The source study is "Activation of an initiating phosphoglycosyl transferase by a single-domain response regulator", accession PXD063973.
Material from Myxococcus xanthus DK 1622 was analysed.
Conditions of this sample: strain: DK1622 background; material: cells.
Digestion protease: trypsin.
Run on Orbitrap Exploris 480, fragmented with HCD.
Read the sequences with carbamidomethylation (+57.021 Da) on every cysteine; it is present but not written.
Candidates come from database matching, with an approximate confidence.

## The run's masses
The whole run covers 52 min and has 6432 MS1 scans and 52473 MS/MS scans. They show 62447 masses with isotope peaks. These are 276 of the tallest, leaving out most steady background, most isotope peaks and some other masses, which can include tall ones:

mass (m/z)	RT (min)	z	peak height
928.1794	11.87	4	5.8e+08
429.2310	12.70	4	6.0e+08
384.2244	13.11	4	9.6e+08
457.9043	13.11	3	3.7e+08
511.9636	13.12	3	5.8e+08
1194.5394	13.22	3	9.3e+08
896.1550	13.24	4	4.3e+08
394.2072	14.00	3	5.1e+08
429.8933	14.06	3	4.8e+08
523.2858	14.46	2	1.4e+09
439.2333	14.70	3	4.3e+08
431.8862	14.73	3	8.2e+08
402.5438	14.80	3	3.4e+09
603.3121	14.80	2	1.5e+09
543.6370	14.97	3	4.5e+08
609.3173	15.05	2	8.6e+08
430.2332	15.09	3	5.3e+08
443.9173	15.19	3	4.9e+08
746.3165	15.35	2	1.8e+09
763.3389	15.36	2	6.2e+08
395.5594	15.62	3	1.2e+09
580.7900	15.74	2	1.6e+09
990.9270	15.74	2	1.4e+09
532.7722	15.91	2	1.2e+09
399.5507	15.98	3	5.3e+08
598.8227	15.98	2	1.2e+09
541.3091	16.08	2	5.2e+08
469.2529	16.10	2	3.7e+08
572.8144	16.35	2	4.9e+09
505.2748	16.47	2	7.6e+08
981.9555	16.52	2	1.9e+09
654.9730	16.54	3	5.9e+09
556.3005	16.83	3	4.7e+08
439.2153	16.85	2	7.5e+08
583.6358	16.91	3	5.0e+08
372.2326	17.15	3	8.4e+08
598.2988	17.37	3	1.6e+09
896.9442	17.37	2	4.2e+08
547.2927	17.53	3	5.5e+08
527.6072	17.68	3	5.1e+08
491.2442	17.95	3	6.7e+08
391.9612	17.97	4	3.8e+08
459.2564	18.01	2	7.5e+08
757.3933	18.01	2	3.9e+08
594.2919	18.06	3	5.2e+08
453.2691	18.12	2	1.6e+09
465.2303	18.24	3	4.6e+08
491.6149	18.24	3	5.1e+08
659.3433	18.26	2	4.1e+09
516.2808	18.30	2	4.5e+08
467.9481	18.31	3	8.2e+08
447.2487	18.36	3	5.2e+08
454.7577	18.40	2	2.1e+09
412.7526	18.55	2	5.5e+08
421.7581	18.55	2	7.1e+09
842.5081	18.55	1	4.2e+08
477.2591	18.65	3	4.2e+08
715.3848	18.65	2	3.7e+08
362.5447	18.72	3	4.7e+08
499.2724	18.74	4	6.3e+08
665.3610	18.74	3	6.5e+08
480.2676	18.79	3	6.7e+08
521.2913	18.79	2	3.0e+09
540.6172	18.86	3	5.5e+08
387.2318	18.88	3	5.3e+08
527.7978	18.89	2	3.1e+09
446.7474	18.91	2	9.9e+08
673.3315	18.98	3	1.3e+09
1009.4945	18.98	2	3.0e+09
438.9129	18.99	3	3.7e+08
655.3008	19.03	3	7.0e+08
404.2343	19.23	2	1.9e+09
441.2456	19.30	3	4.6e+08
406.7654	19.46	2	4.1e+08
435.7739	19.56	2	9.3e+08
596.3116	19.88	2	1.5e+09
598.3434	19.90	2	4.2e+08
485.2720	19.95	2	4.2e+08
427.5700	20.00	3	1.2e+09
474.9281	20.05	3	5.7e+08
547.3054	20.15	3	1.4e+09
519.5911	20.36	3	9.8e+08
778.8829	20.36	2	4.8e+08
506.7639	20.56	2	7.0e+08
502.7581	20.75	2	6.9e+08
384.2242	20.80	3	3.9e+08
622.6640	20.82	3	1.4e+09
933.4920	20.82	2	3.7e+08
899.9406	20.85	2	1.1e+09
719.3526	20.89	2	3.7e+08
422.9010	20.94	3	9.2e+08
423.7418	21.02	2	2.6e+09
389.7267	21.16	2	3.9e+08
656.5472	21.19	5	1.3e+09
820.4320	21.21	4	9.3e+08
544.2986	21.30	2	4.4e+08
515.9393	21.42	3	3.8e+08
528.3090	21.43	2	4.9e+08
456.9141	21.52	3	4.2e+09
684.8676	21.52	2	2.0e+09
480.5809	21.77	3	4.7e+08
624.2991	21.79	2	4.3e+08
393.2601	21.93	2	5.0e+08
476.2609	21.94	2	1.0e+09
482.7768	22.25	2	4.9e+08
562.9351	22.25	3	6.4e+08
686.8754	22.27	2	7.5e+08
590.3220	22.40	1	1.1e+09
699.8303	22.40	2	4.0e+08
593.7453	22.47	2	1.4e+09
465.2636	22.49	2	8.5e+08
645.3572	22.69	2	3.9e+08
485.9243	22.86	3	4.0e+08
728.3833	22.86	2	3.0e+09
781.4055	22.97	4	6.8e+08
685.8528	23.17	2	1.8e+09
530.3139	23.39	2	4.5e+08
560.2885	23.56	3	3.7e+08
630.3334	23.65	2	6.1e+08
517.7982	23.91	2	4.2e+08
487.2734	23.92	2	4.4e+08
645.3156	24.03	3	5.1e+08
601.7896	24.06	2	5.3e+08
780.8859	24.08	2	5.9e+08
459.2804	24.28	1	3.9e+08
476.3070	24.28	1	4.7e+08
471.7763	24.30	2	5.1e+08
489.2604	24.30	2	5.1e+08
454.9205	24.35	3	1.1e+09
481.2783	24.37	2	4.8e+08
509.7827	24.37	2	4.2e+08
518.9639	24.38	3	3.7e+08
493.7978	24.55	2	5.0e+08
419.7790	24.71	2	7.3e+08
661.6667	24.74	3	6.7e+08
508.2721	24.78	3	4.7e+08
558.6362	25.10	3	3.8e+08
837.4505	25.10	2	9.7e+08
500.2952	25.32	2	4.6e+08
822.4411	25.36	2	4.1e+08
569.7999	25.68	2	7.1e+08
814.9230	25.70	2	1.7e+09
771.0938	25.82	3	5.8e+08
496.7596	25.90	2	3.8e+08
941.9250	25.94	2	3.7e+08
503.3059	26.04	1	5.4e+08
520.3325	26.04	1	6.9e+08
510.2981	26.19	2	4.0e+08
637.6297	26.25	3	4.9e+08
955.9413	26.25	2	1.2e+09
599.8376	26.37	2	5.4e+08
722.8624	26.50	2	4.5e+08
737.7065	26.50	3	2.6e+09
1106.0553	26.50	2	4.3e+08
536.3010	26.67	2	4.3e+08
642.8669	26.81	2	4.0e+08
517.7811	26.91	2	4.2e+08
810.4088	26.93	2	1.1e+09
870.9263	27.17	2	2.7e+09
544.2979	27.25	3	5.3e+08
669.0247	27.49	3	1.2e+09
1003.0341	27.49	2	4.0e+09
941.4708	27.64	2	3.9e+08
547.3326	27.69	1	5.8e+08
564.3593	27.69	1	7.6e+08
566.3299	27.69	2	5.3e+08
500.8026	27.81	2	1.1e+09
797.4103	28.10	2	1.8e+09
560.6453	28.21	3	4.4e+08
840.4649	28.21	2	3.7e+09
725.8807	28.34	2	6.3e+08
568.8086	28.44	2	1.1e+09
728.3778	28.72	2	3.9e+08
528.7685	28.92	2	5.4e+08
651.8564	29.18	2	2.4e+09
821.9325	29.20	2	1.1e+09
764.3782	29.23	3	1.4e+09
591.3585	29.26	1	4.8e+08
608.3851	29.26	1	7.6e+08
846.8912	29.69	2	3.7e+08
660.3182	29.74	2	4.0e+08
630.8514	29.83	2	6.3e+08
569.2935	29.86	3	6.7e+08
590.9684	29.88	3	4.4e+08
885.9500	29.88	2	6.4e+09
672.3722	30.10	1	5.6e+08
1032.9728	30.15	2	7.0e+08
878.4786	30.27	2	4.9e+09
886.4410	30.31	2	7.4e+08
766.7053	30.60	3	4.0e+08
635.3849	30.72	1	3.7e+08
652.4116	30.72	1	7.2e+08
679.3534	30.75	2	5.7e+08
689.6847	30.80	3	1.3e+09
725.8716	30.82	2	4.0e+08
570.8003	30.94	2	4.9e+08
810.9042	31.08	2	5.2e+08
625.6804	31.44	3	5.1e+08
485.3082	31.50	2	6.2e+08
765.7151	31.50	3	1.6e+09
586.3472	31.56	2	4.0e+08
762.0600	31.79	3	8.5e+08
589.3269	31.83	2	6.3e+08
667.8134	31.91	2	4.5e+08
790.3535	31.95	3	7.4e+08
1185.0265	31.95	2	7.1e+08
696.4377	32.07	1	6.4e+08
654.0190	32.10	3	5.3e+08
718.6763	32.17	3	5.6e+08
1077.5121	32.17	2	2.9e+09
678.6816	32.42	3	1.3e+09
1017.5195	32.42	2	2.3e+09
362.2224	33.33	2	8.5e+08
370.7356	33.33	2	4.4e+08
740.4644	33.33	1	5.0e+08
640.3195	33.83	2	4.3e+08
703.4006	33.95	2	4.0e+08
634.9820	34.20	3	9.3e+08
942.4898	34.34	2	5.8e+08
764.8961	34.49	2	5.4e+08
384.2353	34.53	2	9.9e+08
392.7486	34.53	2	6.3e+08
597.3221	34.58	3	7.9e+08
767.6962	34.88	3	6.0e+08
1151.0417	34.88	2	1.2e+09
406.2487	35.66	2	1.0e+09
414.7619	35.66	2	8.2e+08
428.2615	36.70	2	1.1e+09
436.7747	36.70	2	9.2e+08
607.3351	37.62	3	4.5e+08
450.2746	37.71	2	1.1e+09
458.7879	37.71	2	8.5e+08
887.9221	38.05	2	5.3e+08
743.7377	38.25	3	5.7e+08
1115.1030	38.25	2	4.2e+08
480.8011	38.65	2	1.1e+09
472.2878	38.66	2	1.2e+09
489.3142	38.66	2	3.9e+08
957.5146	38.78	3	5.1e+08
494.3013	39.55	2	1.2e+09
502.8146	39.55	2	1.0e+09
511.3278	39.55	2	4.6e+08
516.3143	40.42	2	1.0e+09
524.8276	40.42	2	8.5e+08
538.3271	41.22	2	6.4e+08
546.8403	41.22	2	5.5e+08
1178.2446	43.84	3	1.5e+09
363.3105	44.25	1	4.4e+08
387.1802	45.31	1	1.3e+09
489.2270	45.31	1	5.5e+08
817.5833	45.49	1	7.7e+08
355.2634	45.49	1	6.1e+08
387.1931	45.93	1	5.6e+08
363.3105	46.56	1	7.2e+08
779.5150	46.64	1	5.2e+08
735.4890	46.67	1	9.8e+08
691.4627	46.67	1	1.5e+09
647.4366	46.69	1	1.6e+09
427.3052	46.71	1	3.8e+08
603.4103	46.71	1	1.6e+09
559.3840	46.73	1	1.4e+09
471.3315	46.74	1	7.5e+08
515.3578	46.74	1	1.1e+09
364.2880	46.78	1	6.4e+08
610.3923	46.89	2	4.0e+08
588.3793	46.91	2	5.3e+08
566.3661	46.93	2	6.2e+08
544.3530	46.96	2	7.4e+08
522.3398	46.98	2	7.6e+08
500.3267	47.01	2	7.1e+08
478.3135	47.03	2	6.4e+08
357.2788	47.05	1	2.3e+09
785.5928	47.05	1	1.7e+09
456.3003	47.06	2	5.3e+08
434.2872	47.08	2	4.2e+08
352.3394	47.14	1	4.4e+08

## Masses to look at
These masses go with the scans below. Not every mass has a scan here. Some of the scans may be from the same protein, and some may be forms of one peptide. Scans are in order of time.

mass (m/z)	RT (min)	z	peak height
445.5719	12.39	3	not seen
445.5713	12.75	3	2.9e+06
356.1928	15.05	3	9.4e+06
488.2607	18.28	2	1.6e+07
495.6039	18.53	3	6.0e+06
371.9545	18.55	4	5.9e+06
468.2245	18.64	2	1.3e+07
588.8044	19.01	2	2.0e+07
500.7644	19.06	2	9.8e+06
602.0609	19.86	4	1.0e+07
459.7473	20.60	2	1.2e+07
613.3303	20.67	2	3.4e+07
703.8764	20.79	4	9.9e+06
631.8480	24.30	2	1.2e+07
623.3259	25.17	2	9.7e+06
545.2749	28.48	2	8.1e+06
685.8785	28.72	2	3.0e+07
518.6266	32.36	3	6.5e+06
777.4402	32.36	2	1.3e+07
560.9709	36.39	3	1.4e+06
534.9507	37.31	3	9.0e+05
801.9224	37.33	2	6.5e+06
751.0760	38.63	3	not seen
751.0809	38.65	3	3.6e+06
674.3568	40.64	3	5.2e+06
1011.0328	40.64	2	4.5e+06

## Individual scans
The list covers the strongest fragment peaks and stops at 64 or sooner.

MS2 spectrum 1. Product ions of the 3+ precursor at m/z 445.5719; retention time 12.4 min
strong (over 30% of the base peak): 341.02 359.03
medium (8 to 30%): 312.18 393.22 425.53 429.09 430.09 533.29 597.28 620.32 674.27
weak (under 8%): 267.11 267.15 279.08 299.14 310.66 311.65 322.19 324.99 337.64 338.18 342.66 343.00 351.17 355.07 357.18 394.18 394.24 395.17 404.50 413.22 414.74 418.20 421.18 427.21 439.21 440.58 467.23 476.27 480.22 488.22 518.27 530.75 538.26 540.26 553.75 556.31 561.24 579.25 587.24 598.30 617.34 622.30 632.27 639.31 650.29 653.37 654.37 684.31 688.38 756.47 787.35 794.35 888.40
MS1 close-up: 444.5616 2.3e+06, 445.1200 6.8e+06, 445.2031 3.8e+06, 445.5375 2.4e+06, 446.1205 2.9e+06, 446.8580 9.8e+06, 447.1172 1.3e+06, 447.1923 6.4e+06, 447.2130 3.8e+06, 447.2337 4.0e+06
Peptide candidates: {"AGAVVM(ox)HPGPINR": "90%"}
Assignments: b10²⁺ at 467.23; y5 at 556.31; y6 at 653.37
Probably mixed in: AEHGPSASGM(ox)AFR/3 at m/z 445.20, with y2 at 322.19; y3 at 393.22; b4 at 395.17; y4 at 540.26; b6 at 579.25; y5 at 597.28; b7 at 650.29; y6 at 684.31

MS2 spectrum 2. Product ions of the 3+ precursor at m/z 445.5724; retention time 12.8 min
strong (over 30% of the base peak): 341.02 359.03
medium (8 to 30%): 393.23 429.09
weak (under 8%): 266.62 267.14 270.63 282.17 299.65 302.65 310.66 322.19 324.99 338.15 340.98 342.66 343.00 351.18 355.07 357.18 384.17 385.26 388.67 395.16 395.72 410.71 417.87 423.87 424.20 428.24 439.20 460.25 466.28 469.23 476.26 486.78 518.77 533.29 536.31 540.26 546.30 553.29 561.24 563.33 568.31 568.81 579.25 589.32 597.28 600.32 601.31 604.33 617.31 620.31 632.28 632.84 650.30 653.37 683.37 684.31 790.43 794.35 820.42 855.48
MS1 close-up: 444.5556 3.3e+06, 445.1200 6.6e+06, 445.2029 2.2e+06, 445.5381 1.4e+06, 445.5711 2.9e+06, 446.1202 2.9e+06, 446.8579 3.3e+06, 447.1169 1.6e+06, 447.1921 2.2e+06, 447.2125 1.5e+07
Peptide candidates: {"AGAVVM(ox)HPGPINR": "90%"}
Assignments: y7²⁺ at 395.72; y8²⁺ at 469.23; y9-CH4SO²⁺ at 486.78; y9²⁺ at 518.77; y6 at 653.37; y7 at 790.43
Probably mixed in: AEHGPSASGM(ox)AFR/3 at m/z 445.20, with y2 at 322.19; b3 at 338.15; y3 at 393.23; b4 at 395.16; y4 at 540.26; b6 at 579.25; y5 at 597.28; y6 at 684.31

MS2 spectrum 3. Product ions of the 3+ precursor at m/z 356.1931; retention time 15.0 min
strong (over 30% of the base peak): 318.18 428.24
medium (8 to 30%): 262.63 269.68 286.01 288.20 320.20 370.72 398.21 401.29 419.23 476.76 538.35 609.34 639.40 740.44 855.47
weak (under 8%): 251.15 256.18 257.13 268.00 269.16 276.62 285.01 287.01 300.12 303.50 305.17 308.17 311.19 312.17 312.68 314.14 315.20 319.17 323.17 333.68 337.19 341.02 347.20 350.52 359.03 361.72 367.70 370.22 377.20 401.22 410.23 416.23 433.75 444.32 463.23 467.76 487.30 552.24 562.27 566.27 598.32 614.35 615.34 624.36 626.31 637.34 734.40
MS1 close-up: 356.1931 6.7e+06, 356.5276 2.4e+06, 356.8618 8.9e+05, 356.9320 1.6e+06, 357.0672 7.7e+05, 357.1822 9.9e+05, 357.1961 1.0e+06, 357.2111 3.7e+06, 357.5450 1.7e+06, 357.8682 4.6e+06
Peptide candidates: {"GGPDTTHLLR": "99%"}
Assignments: int. HL at 251.15; y4²⁺ at 269.68; y2 at 288.20; y5-H2O²⁺ at 311.19; int. PDT at 314.14; y8³⁺ at 318.18; y5²⁺ at 320.20; y9³⁺ at 337.19; p-NH3³⁺ at 350.52; y6-H2O²⁺ at 361.72; y6²⁺ at 370.72; y3 at 401.29; y7-H2O²⁺ at 419.23; y7²⁺ at 428.24; y8-H2O²⁺ at 467.76; y8²⁺ at 476.76; y4 at 538.35; int. PDTTH at 552.24; y5 at 639.40; y6 at 740.44; y7 at 855.47

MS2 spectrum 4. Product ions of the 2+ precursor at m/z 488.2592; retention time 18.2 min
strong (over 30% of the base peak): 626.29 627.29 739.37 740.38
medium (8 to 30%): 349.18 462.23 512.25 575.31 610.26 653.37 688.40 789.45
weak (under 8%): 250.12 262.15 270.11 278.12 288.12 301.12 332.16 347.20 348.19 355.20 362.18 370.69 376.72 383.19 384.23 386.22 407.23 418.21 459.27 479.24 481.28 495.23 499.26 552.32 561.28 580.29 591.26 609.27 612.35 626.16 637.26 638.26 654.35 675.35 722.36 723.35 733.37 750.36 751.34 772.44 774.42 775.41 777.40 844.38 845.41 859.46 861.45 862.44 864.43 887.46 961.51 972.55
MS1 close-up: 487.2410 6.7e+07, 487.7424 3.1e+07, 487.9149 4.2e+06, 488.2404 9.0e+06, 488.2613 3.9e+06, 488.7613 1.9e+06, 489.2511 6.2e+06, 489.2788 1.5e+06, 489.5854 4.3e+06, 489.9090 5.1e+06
Peptide candidates: {"GETLLDTAR": "99%"}
Assignments: b3-H2O at 270.11; b3 at 288.12; y3 at 347.20; b4-H2O at 383.19; y7-H2O²⁺ at 386.22; y4 at 462.23; y5 at 575.31; y6 at 688.40; y7 at 789.45
Probably mixed in: SFINYSSR/2 at m/z 487.24, with y2 at 262.15; b3 at 348.19; y3 at 349.18; y4 at 512.25; y5 at 626.29; y6 at 739.37

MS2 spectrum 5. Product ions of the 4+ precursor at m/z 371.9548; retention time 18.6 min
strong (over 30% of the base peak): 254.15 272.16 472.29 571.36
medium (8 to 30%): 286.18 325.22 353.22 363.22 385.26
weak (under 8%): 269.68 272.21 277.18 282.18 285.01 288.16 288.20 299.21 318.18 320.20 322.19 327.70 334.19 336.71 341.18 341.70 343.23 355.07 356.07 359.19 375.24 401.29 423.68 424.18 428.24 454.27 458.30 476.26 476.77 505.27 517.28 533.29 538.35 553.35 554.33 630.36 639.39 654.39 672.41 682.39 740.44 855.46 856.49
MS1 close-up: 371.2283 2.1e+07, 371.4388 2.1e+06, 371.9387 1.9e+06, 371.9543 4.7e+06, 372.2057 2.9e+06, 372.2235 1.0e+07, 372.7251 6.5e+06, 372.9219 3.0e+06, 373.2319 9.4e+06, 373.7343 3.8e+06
Against scan 3, this peptide measures about 418.23 Da heavier. Recurring here: scan 3's y4²⁺, y5, y5²⁺, y6, y7, y7²⁺, y8²⁺ and y8³⁺.
Peptide candidates: {"AHLPGGPDTTHLLR": "90%"}
Assignments: y4²⁺ at 269.68; y2 at 288.20; y8³⁺ at 318.18; y5²⁺ at 320.20; b3 at 322.19; y3 at 401.29; y7²⁺ at 428.24; b5 at 476.26; y8²⁺ at 476.77; y9²⁺ at 505.27; b6 at 533.29; y4 at 538.35; y5 at 639.39; y6 at 740.44; y7 at 855.46

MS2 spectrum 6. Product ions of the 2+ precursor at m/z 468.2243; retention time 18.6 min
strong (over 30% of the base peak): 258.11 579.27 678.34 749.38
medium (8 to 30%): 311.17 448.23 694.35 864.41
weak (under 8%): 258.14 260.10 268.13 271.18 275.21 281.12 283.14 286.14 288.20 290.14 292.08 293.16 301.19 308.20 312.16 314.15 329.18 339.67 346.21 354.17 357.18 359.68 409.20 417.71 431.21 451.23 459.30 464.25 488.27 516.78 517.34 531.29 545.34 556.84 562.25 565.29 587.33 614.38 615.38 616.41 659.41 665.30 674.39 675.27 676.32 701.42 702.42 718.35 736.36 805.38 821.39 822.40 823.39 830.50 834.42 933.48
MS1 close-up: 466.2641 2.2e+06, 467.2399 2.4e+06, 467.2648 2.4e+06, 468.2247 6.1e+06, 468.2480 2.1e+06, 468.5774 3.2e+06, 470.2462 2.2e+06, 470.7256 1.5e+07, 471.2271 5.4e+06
Peptide candidates: {"ADAVMCLR": "99%"}
Assignments: b3 at 258.11; y2-NH3 at 271.18; int. DAV at 286.14; y2 at 288.20; y4²⁺ at 290.14; int. MC at 292.08; a4 at 329.18; y5²⁺ at 339.67; b4 at 357.18; y3-NH3 at 431.21; y3 at 448.23; y4-NH3 at 562.25; y4 at 579.27; y5 at 678.34; y6 at 749.38; y7 at 864.41

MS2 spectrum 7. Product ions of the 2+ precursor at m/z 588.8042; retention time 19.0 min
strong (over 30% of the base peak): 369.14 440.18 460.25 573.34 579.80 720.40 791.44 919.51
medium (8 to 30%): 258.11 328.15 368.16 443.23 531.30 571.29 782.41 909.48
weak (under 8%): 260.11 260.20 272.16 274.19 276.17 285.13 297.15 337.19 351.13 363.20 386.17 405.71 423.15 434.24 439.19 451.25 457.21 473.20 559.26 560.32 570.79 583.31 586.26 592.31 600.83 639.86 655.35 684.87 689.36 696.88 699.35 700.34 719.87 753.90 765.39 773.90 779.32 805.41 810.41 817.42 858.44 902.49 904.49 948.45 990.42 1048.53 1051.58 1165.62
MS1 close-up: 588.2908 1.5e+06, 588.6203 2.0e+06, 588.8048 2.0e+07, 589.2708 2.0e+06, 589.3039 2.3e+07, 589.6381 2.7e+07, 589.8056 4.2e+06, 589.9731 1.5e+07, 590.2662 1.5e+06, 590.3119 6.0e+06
Peptide candidates: {"QEQAFLPSTR": "99%"}
Assignments: b2 at 258.11; y2 at 276.17; y3 at 363.20; b3-H2O at 368.16; b3-NH3 at 369.14; b3 at 386.17; b4-H2O at 439.19; b4-NH3 at 440.18; y4-NH3 at 443.23; y8-H2O²⁺ at 451.25; b4 at 457.21; y4 at 460.25; y5 at 573.34; p-H2O²⁺ at 579.80; b5-H2O at 586.26; b6-H2O at 699.35; b6-NH3 at 700.34; y6 at 720.40; y7 at 791.44; y8 at 919.51

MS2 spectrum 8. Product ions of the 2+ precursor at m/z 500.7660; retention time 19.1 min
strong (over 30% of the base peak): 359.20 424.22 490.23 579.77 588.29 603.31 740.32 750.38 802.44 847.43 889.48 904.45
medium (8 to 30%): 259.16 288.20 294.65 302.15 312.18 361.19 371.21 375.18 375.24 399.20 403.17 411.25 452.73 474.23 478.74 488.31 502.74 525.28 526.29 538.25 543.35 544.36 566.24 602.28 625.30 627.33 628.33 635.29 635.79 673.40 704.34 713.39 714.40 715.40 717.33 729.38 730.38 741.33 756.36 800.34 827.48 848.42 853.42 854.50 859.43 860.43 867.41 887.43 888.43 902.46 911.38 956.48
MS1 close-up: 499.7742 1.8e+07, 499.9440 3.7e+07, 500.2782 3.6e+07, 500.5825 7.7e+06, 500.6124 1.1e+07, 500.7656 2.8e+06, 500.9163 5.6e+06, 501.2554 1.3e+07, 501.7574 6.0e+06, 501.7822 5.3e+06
Peptide candidates: {"LGIEPGQMR": "90%"}
Assignments: y5²⁺ at 294.65; y5 at 588.29; y6 at 717.33; y8 at 887.43
Probably mixed in: LVEPGHYMVDPSR/3 at m/z 500.58, with y3 at 359.20; y4 at 474.23; y6 at 704.34; y7 at 867.41

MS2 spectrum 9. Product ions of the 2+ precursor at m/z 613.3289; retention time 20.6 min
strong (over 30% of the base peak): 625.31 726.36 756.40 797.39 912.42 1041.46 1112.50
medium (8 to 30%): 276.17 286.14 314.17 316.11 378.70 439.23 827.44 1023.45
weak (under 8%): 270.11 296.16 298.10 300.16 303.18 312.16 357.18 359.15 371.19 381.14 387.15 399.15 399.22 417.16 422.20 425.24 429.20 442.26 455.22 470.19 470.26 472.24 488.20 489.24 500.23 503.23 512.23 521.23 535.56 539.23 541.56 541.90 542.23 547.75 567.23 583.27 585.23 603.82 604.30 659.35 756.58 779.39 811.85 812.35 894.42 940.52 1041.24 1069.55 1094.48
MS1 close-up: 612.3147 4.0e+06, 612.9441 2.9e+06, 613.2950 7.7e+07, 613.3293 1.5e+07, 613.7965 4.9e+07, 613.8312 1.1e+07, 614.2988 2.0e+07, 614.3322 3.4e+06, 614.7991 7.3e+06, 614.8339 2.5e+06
Peptide candidates: {"GVELAPAVADGAR": "99%"}
Assignments: b3 at 286.14; y3 at 303.18; y8²⁺ at 378.70; b4 at 399.22; b5 at 470.26; y5 at 489.24; y7 at 659.35; y8 at 756.40; y9 at 827.44; y10 at 940.52
Probably mixed in: LAEDATWYTR/2 at m/z 613.30, with y2 at 276.17; b3 at 314.17; b4 at 429.20; y3 at 439.23; b5 at 500.23; y4 at 625.31; y5 at 726.36; y6 at 797.39; y7 at 912.42; y8 at 1041.46; y9 at 1112.50

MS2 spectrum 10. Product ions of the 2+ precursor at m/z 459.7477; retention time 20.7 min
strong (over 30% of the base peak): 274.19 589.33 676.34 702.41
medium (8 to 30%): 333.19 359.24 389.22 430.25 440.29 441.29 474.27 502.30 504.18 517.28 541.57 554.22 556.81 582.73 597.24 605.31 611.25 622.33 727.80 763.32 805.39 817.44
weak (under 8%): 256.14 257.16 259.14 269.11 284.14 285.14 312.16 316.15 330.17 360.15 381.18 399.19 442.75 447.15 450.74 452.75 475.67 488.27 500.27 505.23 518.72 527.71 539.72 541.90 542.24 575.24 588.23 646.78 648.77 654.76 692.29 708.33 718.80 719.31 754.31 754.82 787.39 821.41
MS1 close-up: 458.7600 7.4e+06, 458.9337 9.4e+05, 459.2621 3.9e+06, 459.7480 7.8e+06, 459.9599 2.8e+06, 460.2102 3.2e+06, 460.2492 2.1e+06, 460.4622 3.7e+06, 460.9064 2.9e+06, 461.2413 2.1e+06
Peptide candidates: {"TDLSLDVR": "99%"}
Assignments: y2-NH3 at 257.16; y2 at 274.19; b3-H2O at 312.16; int. DLS at 316.15; b3 at 330.17; y3 at 389.22; b4-H2O at 399.19; p-H2O²⁺ at 450.74; y4 at 502.30; y5 at 589.33; y6 at 702.41; y7 at 817.44

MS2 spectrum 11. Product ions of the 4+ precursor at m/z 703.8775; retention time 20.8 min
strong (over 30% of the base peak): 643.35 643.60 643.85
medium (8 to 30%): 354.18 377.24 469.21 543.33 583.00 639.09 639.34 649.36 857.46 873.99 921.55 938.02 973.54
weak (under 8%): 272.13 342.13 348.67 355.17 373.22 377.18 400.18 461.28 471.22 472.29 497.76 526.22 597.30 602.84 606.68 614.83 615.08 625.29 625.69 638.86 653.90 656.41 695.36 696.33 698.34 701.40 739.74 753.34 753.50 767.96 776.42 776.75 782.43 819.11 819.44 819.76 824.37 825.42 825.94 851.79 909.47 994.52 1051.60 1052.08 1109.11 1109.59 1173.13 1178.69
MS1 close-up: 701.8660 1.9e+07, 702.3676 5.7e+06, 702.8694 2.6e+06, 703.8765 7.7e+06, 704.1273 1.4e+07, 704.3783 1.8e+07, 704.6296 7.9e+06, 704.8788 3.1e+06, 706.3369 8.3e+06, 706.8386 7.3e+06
Peptide candidates: {"ELPQQDGVAGAPDEVKEKPAPLAVTPR": "99%"}
Assignments: int. DGV at 272.13; int. PDE at 342.13; int. PQQ at 354.18; y3 at 373.22; y7²⁺ at 377.24; int. QDGV at 400.18; y9²⁺ at 461.28; int. PQQD at 469.21; y4 at 472.29; int. PQQDG at 526.22; y5 at 543.33; y16³⁺ at 583.00; y17³⁺ at 606.68; int. PQQDGV at 625.29; y18³⁺ at 625.69; y25⁴⁺ at 643.35; y25⁴⁺ iso1 at 643.60; y25⁴⁺ iso2 at 643.85; y19³⁺ at 649.36; y12²⁺ at 653.90; y6 at 656.41; y21³⁺ at 701.40; y22³⁺ at 739.74; y14²⁺ at 767.96; y23³⁺ at 782.43; y25³⁺ at 857.46; y16²⁺ at 873.99; y9 at 921.55; y18²⁺ at 938.02; y19²⁺ at 973.54; y21²⁺ at 1051.60; y22²⁺ at 1109.11; y23²⁺ at 1173.13; y11 at 1178.69

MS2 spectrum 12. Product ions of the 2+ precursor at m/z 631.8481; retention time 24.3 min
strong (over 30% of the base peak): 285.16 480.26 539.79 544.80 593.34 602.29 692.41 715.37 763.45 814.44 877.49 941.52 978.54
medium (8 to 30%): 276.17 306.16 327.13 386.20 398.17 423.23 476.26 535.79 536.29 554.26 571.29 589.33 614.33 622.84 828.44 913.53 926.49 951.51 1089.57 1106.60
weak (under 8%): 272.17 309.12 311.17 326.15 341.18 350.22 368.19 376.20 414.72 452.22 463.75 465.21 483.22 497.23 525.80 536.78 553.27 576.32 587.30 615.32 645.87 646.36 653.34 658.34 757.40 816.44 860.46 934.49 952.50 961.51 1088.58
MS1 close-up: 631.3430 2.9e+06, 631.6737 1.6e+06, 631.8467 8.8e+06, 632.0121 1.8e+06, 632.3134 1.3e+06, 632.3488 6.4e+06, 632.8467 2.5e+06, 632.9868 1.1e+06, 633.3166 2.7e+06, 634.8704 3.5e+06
Peptide candidates: {"GVQTNAVLGFTR": "99%"}
Assignments: y2 at 276.17; b3 at 285.16; b4-H2O at 368.19; b4 at 386.20; y3 at 423.23; y4 at 480.26; b5-NH3 at 483.22; y10-H2O²⁺ at 544.80; b6-H2O at 553.27; b6-NH3 at 554.26; b6 at 571.29; y5-NH3 at 576.32; y5 at 593.34; p-H2O²⁺ at 622.84; y6 at 692.41; y7 at 763.45; y8-NH3 at 860.46; y8 at 877.49; y9-NH3 at 961.51; y9 at 978.54; b11 at 1088.58; y10-NH3 at 1089.57; y10 at 1106.60
Probably mixed in: AFRPDAVAIHVLPESGGR/3 at m/z 631.34, with y4 at 376.20; y6 at 602.29; y7 at 715.37; b7 at 757.40; y8 at 814.44; b8 at 828.44; b9 at 941.52; y9 at 951.51

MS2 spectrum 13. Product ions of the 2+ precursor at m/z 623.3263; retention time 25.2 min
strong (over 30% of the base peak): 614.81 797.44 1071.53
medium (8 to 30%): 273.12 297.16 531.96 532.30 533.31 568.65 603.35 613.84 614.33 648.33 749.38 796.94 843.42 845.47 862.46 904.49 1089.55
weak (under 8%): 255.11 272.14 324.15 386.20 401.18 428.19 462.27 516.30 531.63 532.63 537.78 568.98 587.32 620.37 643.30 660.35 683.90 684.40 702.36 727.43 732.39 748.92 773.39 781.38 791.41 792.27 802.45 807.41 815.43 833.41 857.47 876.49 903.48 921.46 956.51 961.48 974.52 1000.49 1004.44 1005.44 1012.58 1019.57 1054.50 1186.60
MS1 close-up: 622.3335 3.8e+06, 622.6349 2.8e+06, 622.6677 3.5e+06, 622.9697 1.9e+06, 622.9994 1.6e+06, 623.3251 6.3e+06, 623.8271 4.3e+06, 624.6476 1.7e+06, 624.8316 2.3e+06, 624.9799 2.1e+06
Peptide candidates: {"RDELESLLDR": "99%"}
Assignments: b2-NH3 at 255.11; b2 at 272.14; y2-NH3 at 273.12; y3-NH3 at 386.20; b3 at 401.18; y5 at 603.35; p-H2O²⁺ at 614.33; p-NH3²⁺ at 614.81; b5 at 643.30; y6 at 732.39; a7 at 815.43; b7 at 843.42; y7 at 845.47; b8 at 956.51; y8 at 974.52; b9-NH3 at 1054.50; b9 at 1071.53; y9 at 1089.55
Probably mixed in: VGSDSACDLVLTDATVSR/3 at m/z 622.63, with y4 at 462.27; y5 at 533.31; y6 at 648.33; y7 at 749.38; y8 at 862.46

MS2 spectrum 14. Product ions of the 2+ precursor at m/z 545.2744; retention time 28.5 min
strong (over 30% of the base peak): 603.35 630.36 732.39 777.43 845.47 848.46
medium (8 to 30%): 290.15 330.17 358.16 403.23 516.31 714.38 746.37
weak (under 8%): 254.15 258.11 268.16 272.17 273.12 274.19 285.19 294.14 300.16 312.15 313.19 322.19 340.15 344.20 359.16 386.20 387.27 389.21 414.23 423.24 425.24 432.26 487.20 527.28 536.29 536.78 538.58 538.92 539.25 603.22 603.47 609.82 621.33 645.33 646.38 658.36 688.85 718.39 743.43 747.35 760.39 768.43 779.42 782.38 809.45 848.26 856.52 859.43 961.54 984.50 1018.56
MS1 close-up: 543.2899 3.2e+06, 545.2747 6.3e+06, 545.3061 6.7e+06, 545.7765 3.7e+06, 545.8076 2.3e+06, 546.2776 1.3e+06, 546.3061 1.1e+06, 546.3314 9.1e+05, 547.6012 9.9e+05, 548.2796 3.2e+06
Against scan 13, this peptide measures about 156.10 Da lighter. The peaks in common include that scan's y5, y6 and y7. Moved by the same mass: scan 13's b5 to 487.20 (b4 here).
Peptide candidates: {"DELESLLDR": "99%"}
Assignments: y2-NH3 at 273.12; y2 at 290.15; a3 at 330.17; b3-H2O at 340.15; b3 at 358.16; y3-NH3 at 386.20; y3 at 403.23; y7-H2O²⁺ at 414.23; y7²⁺ at 423.24; b4 at 487.20; y4 at 516.31; y5 at 603.35; y6-H2O at 714.38; y6 at 732.39; y7 at 845.47
Probably mixed in: AGLAFNELVR/2 at m/z 545.31, with y2 at 274.19; b4 at 313.19; y3 at 387.27; y5 at 630.36; y6 at 777.43; y7 at 848.46

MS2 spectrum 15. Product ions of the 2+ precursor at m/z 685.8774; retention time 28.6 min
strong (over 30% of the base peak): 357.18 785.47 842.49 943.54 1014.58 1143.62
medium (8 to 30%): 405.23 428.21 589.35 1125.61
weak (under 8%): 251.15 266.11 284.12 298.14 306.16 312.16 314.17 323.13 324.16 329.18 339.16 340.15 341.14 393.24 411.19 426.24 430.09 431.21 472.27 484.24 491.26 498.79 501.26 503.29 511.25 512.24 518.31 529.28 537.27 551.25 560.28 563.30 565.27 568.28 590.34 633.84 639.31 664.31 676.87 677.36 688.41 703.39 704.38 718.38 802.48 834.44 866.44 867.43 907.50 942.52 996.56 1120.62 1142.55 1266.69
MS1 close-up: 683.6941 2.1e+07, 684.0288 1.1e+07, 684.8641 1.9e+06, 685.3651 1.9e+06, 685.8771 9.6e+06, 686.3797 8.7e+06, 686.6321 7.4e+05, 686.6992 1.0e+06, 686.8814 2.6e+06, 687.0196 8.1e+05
Peptide candidates: {"NIEATGPVAIVMR": "99%"}
Assignments: y2 at 306.16; int. IEA at 314.17; a3 at 329.18; b3-H2O at 339.16; b3-NH3 at 340.15; b3 at 357.18; y7²⁺ at 393.24; y3 at 405.23; b4-NH3 at 411.19; b4 at 428.21; y9²⁺ at 472.27; y10-H2O²⁺ at 498.79; b5-H2O at 511.25; b5-NH3 at 512.24; y4 at 518.31; y11-H2O²⁺ at 563.30; y5 at 589.35; p-H2O²⁺ at 676.87; p-NH3²⁺ at 677.36; y6 at 688.41; y7 at 785.47; y8 at 842.49; y9 at 943.54; y10-H2O at 996.56; y10 at 1014.58; y11-H2O at 1125.61; y11 at 1143.62

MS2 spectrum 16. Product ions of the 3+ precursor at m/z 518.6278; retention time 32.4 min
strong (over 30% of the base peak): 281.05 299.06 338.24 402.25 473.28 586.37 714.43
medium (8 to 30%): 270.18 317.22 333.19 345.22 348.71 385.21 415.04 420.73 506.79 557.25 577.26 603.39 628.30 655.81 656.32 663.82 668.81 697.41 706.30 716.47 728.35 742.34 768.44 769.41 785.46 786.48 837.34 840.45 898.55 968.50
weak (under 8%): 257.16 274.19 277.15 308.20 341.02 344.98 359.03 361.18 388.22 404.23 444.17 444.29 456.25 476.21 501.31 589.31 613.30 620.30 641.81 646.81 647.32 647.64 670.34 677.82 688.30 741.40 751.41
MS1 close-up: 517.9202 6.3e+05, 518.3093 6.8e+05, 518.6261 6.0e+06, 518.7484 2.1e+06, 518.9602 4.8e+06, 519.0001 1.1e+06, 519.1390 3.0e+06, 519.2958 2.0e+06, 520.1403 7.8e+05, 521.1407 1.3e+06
Peptide candidates: {"LVGADAELAQLAGAVR": "99%"}
Assignments: y2-NH3 at 257.16; b3 at 270.18; y2 at 274.19; int. AELA at 385.21; y4 at 402.25; b5 at 456.25; y5 at 473.28; y6 at 586.37; b7 at 656.32; y7-NH3 at 697.41; y7 at 714.43; b8-H2O at 751.41; y8-NH3 at 768.44; b8 at 769.41; y8 at 785.46; b9 at 840.45; y9 at 898.55; b10 at 968.50

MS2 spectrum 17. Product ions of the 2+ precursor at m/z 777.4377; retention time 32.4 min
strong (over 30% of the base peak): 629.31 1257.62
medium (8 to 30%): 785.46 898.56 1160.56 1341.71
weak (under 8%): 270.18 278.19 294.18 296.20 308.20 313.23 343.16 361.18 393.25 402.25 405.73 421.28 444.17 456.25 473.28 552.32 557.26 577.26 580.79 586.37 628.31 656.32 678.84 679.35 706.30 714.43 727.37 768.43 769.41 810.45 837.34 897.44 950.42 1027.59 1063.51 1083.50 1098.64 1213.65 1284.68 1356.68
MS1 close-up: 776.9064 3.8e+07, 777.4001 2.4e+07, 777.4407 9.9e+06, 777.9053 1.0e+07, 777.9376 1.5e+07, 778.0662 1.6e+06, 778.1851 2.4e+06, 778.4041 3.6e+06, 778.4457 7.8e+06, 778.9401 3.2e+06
The same neutral mass as scan 16, at another charge and at about the same time. Shared peaks include that scan's b7, b8, y4, y5, y6, y7, y8 and y9.
Peptide candidates: {"LVGADAELAQLAGAVR": "99%"}
Assignments: b3 at 270.18; int. VGAD at 343.16; y4 at 402.25; b5 at 456.25; y5 at 473.28; y6 at 586.37; b7 at 656.32; y7 at 714.43; p-H2O²⁺ at 768.43; b8 at 769.41; y8 at 785.46; y9 at 898.56; y10 at 1027.59; y11 at 1098.64; y12 at 1213.65; y13 at 1284.68; y14 at 1341.71
Probably mixed in: VPVPPLLMETDADR/2 at m/z 776.91, with b3 at 296.20; y3 at 361.18; b4 at 393.25; y5 at 577.26; y6 at 706.30; y7 at 837.34; y8 at 950.42; y9 at 1063.51; y10 at 1160.56; y11 at 1257.62; y12 at 1356.68

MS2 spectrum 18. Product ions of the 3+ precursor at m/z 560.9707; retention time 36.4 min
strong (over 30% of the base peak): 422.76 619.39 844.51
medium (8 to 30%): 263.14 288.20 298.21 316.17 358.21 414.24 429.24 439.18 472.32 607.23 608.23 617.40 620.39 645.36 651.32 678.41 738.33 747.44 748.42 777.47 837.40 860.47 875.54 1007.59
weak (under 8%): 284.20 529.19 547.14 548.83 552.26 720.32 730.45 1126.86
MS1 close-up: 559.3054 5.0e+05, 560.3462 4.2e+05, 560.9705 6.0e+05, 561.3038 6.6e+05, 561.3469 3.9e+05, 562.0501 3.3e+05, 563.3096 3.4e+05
Peptide candidates: {"EGPPEDLVPQFALIR": "90%"}
Assignments: y2 at 288.20; int. ALI at 298.21; y7-NH3²⁺ at 414.24; y7²⁺ at 422.76; b6-H2O at 607.23; y5 at 619.39; b7-H2O at 720.32; b7 at 738.33; y6 at 747.44; b8 at 837.40; y7 at 844.51

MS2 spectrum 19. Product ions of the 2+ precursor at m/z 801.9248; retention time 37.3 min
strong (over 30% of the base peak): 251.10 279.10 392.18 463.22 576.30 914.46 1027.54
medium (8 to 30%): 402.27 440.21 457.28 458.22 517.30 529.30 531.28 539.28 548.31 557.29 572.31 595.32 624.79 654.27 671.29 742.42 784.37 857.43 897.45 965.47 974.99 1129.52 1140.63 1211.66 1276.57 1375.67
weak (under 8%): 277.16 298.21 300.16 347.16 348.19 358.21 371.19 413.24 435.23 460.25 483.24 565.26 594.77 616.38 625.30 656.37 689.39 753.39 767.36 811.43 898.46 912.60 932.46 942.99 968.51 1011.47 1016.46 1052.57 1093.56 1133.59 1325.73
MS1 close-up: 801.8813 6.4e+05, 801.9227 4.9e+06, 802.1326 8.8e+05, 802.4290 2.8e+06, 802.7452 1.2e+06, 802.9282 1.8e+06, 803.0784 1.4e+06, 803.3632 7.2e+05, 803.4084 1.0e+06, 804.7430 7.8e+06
Peptide candidates: {"DYLALIGDAVDNVPK": "99%"}
Assignments: a2 at 251.10; int. YL at 277.16; b2 at 279.10; int. LAL at 298.21; int. YLA at 348.19; b3 at 392.18; a4 at 435.23; y4 at 457.28; b4 at 463.22; a5 at 548.31; y5 at 572.31; b5 at 576.30; b6 at 689.39; y7 at 742.42; y8 at 857.43; y9 at 914.46; b9 at 932.46; y10 at 1027.54; y11 at 1140.63; y12 at 1211.66

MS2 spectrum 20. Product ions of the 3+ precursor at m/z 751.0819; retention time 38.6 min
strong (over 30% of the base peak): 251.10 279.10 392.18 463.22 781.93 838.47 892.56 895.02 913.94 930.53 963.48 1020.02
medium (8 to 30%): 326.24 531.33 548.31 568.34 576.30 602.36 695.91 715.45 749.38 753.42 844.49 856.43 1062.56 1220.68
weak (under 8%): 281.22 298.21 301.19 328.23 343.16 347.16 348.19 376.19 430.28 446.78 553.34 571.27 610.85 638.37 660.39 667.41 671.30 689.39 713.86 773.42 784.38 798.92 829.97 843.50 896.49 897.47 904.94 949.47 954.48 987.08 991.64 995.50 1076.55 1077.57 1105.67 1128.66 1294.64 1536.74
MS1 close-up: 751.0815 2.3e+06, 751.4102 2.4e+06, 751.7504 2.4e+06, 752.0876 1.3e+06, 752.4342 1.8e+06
Relative to scan 19, this peptide measures about 648.39 Da heavier. The peaks in common include scan 19's b2, b3, b4, b5 and b6. Shifted by that mass: that scan's y4 to 1105.67 (y11 here).
Peptide candidates: {"DYLALIGDAVDNVPKVPGIGPK": "99%"}
Assignments: a2 at 251.10; b2 at 279.10; int. LAL at 298.21; y3 at 301.19; int. GDAV at 343.16; int. YLA at 348.19; b3 at 392.18; y9²⁺ at 446.78; b4 at 463.22; a5 at 548.31; y11²⁺ at 553.34; y6 at 568.34; b5 at 576.30; y12²⁺ at 610.85; y13²⁺ at 660.39; y7 at 667.41; b6 at 689.39; y14²⁺ at 695.91; y15²⁺ at 753.42; y16-NH3²⁺ at 773.42; y16²⁺ at 781.93; y17²⁺ at 838.47; y9 at 892.56; y18²⁺ at 895.02; y19²⁺ at 930.53; y20²⁺ at 987.08; y10 at 991.64; y11 at 1105.67

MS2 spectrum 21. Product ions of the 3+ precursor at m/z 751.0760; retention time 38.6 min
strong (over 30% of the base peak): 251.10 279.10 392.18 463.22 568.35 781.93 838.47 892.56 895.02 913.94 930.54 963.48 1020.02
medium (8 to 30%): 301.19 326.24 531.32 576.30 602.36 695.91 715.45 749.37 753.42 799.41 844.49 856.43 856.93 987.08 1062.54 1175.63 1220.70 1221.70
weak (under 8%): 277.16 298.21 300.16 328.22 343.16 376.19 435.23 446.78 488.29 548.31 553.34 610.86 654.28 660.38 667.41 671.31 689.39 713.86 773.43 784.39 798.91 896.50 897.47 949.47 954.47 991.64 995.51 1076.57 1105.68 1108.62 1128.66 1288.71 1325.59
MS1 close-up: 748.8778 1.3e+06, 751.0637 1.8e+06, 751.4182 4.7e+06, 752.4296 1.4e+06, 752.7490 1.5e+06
The same precursor as scan 20 and at about the same time. Recurring here: that scan's y13²⁺, y14²⁺, y15²⁺, y16²⁺, y17²⁺, y18²⁺, y19²⁺ and y20²⁺.
Peptide candidates: {"DYLALIGDAVDNVPKVPGIGPK": "90%"}
Assignments: a2 at 251.10; int. YL at 277.16; b2 at 279.10; int. LAL at 298.21; y3 at 301.19; int. GDAV at 343.16; b3 at 392.18; a4 at 435.23; y9²⁺ at 446.78; b4 at 463.22; a5 at 548.31; y11²⁺ at 553.34; y6 at 568.35; b5 at 576.30; y12²⁺ at 610.86; y13²⁺ at 660.38; y7 at 667.41; b6 at 689.39; y14²⁺ at 695.91; y15²⁺ at 753.42; y16-NH3²⁺ at 773.43; y16²⁺ at 781.93; y17²⁺ at 838.47; y9 at 892.56; y18²⁺ at 895.02; y19²⁺ at 930.54; y20²⁺ at 987.08; y10 at 991.64; y11 at 1105.68; y12 at 1220.70; y12 iso1 at 1221.70
Probably mixed in: TLIILDGFSLDAPK/2 at m/z 751.92, with b3 at 328.22; y9 at 949.47; y10 at 1062.54; y11 at 1175.63

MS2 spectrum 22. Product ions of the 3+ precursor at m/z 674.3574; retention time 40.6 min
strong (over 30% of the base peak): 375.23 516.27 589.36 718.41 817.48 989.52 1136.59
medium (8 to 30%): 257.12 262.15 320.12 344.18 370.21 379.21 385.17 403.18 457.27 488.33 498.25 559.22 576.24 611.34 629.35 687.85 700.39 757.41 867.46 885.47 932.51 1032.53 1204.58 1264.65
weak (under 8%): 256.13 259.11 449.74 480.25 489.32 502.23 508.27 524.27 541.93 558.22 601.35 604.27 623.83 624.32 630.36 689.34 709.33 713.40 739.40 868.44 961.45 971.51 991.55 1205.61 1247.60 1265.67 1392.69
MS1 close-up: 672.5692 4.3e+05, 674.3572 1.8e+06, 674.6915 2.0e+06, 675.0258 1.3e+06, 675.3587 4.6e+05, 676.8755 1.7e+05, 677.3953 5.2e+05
Peptide candidates: {"TATELIQQFGDVETLLSR": "99%"}
Assignments: b3-H2O at 256.13; int. QQ at 257.12; y2 at 262.15; int. FGD at 320.12; int. TEL at 344.18; int. IQQ at 370.21; y3 at 375.23; b4-H2O at 385.17; b4 at 403.18; int. TELI at 457.27; b5-H2O at 498.25; b5 at 516.27; y5 at 589.36; a6 at 601.35; b6-H2O at 611.34; y11-H2O²⁺ at 623.83; y11-NH3²⁺ at 624.32; b6 at 629.35; y12-H2O²⁺ at 687.85; y6-H2O at 700.39; y6 at 718.41; b7-H2O at 739.40; b7 at 757.41; y7 at 817.48; b8-H2O at 867.46; b8-NH3 at 868.44; b8 at 885.47; y8 at 932.51; y9-H2O at 971.51; y9 at 989.52; b9 at 1032.53; y10 at 1136.59; b11 at 1204.58; y11 at 1264.65

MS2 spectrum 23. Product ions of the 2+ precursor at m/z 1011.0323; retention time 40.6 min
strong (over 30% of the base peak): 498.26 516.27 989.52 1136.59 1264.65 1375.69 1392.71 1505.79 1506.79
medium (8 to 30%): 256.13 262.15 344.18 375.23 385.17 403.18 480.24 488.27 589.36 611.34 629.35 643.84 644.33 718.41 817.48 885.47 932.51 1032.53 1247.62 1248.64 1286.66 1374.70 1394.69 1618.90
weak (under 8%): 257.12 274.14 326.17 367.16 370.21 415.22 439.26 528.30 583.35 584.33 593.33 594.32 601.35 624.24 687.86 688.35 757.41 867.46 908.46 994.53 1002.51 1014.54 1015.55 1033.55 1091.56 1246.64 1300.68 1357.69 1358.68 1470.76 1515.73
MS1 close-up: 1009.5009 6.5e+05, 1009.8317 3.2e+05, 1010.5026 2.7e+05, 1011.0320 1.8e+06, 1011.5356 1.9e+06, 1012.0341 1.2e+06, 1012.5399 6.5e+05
Same neutral mass as scan 22, at another charge and at about the same time. The peaks in common include that scan's y3, y5, y6, y7, y8, y9, y10 and y11.
Peptide candidates: {"TATELIQQFGDVETLLSR": "99%"}
Assignments: b3-H2O at 256.13; int. QQ at 257.12; y2 at 262.15; b3 at 274.14; int. TEL-H2O at 326.17; int. TEL at 344.18; int. IQQ at 370.21; y3 at 375.23; b4-H2O at 385.17; b4 at 403.18; int. ATEL at 415.22; a5 at 488.27; b5-H2O at 498.26; b5 at 516.27; y5 at 589.36; a6 at 601.35; b6-H2O at 611.34; b6 at 629.35; y12-H2O²⁺ at 687.86; y12-NH3²⁺ at 688.35; y6 at 718.41; b7 at 757.41; y7 at 817.48; b8-H2O at 867.46; b8 at 885.47; y8 at 932.51; y9 at 989.52; p-NH3²⁺ at 1002.51; b9 at 1032.53; y10 at 1136.59; y11-H2O at 1246.64; y11-NH3 at 1247.62; y11 at 1264.65; y12-H2O at 1374.70; y12-NH3 at 1375.69; y12 at 1392.71; y13 at 1505.79; y13 iso1 at 1506.79; b14-H2O at 1515.73

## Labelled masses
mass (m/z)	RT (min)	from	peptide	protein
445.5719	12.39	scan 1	AGAVVM(ox)HPGPINR	pyrB
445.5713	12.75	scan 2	AGAVVM(ox)HPGPINR	pyrB
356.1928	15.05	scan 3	GGPDTTHLLR	pyrB
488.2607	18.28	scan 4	GETLLDTAR	pyrB
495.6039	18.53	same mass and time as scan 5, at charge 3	AHLPGGPDTTHLLR	pyrB
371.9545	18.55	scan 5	AHLPGGPDTTHLLR	pyrB
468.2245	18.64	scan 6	ADAVMCLR	pyrB
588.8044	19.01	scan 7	QEQAFLPSTR	pyrB
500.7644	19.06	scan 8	LGIEPGQMR	polA
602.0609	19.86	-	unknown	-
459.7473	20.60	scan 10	TDLSLDVR	polA
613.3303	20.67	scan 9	GVELAPAVADGAR	pyrB
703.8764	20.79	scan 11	ELPQQDGVAGAPDEVKEKPAPLAVTPR	polA
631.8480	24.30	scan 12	GVQTNAVLGFTR	polA
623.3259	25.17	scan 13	RDELESLLDR	pyrB
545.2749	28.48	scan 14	DELESLLDR	pyrB
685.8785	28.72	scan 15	NIEATGPVAIVMR	pyrB
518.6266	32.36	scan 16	LVGADAELAQLAGAVR	polA
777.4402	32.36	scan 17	LVGADAELAQLAGAVR	polA
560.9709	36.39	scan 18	EGPPEDLVPQFALIR	polA
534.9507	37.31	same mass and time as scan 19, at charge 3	DYLALIGDAVDNVPK	polA
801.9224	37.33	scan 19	DYLALIGDAVDNVPK	polA
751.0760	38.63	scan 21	DYLALIGDAVDNVPKVPGIGPK	polA
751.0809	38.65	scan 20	DYLALIGDAVDNVPKVPGIGPK	polA
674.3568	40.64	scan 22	TATELIQQFGDVETLLSR	polA
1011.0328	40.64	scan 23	TATELIQQFGDVETLLSR	polA

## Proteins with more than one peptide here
- Scans 1, 2, 3, 4, 5, 6, 7, 9, 13, 14 and 15: 10 peptides of Aspartate carbamoyltransferase catalytic subunit (pyrB, Q1D6L9). These scans cover residues 12-21, 24-37, 80-101, 209-216, 222-231 and 249-274 of its 297 residues.
- Scans 8, 10, 11, 12, 16, 17, 18, 19, 20, 21, 22 and 23: 9 peptides of DNA polymerase I (polA, Q1D7R1). These scans cover residues 37-48, 86-100, 173-221, 252-259 and 288-330 of its 908 residues.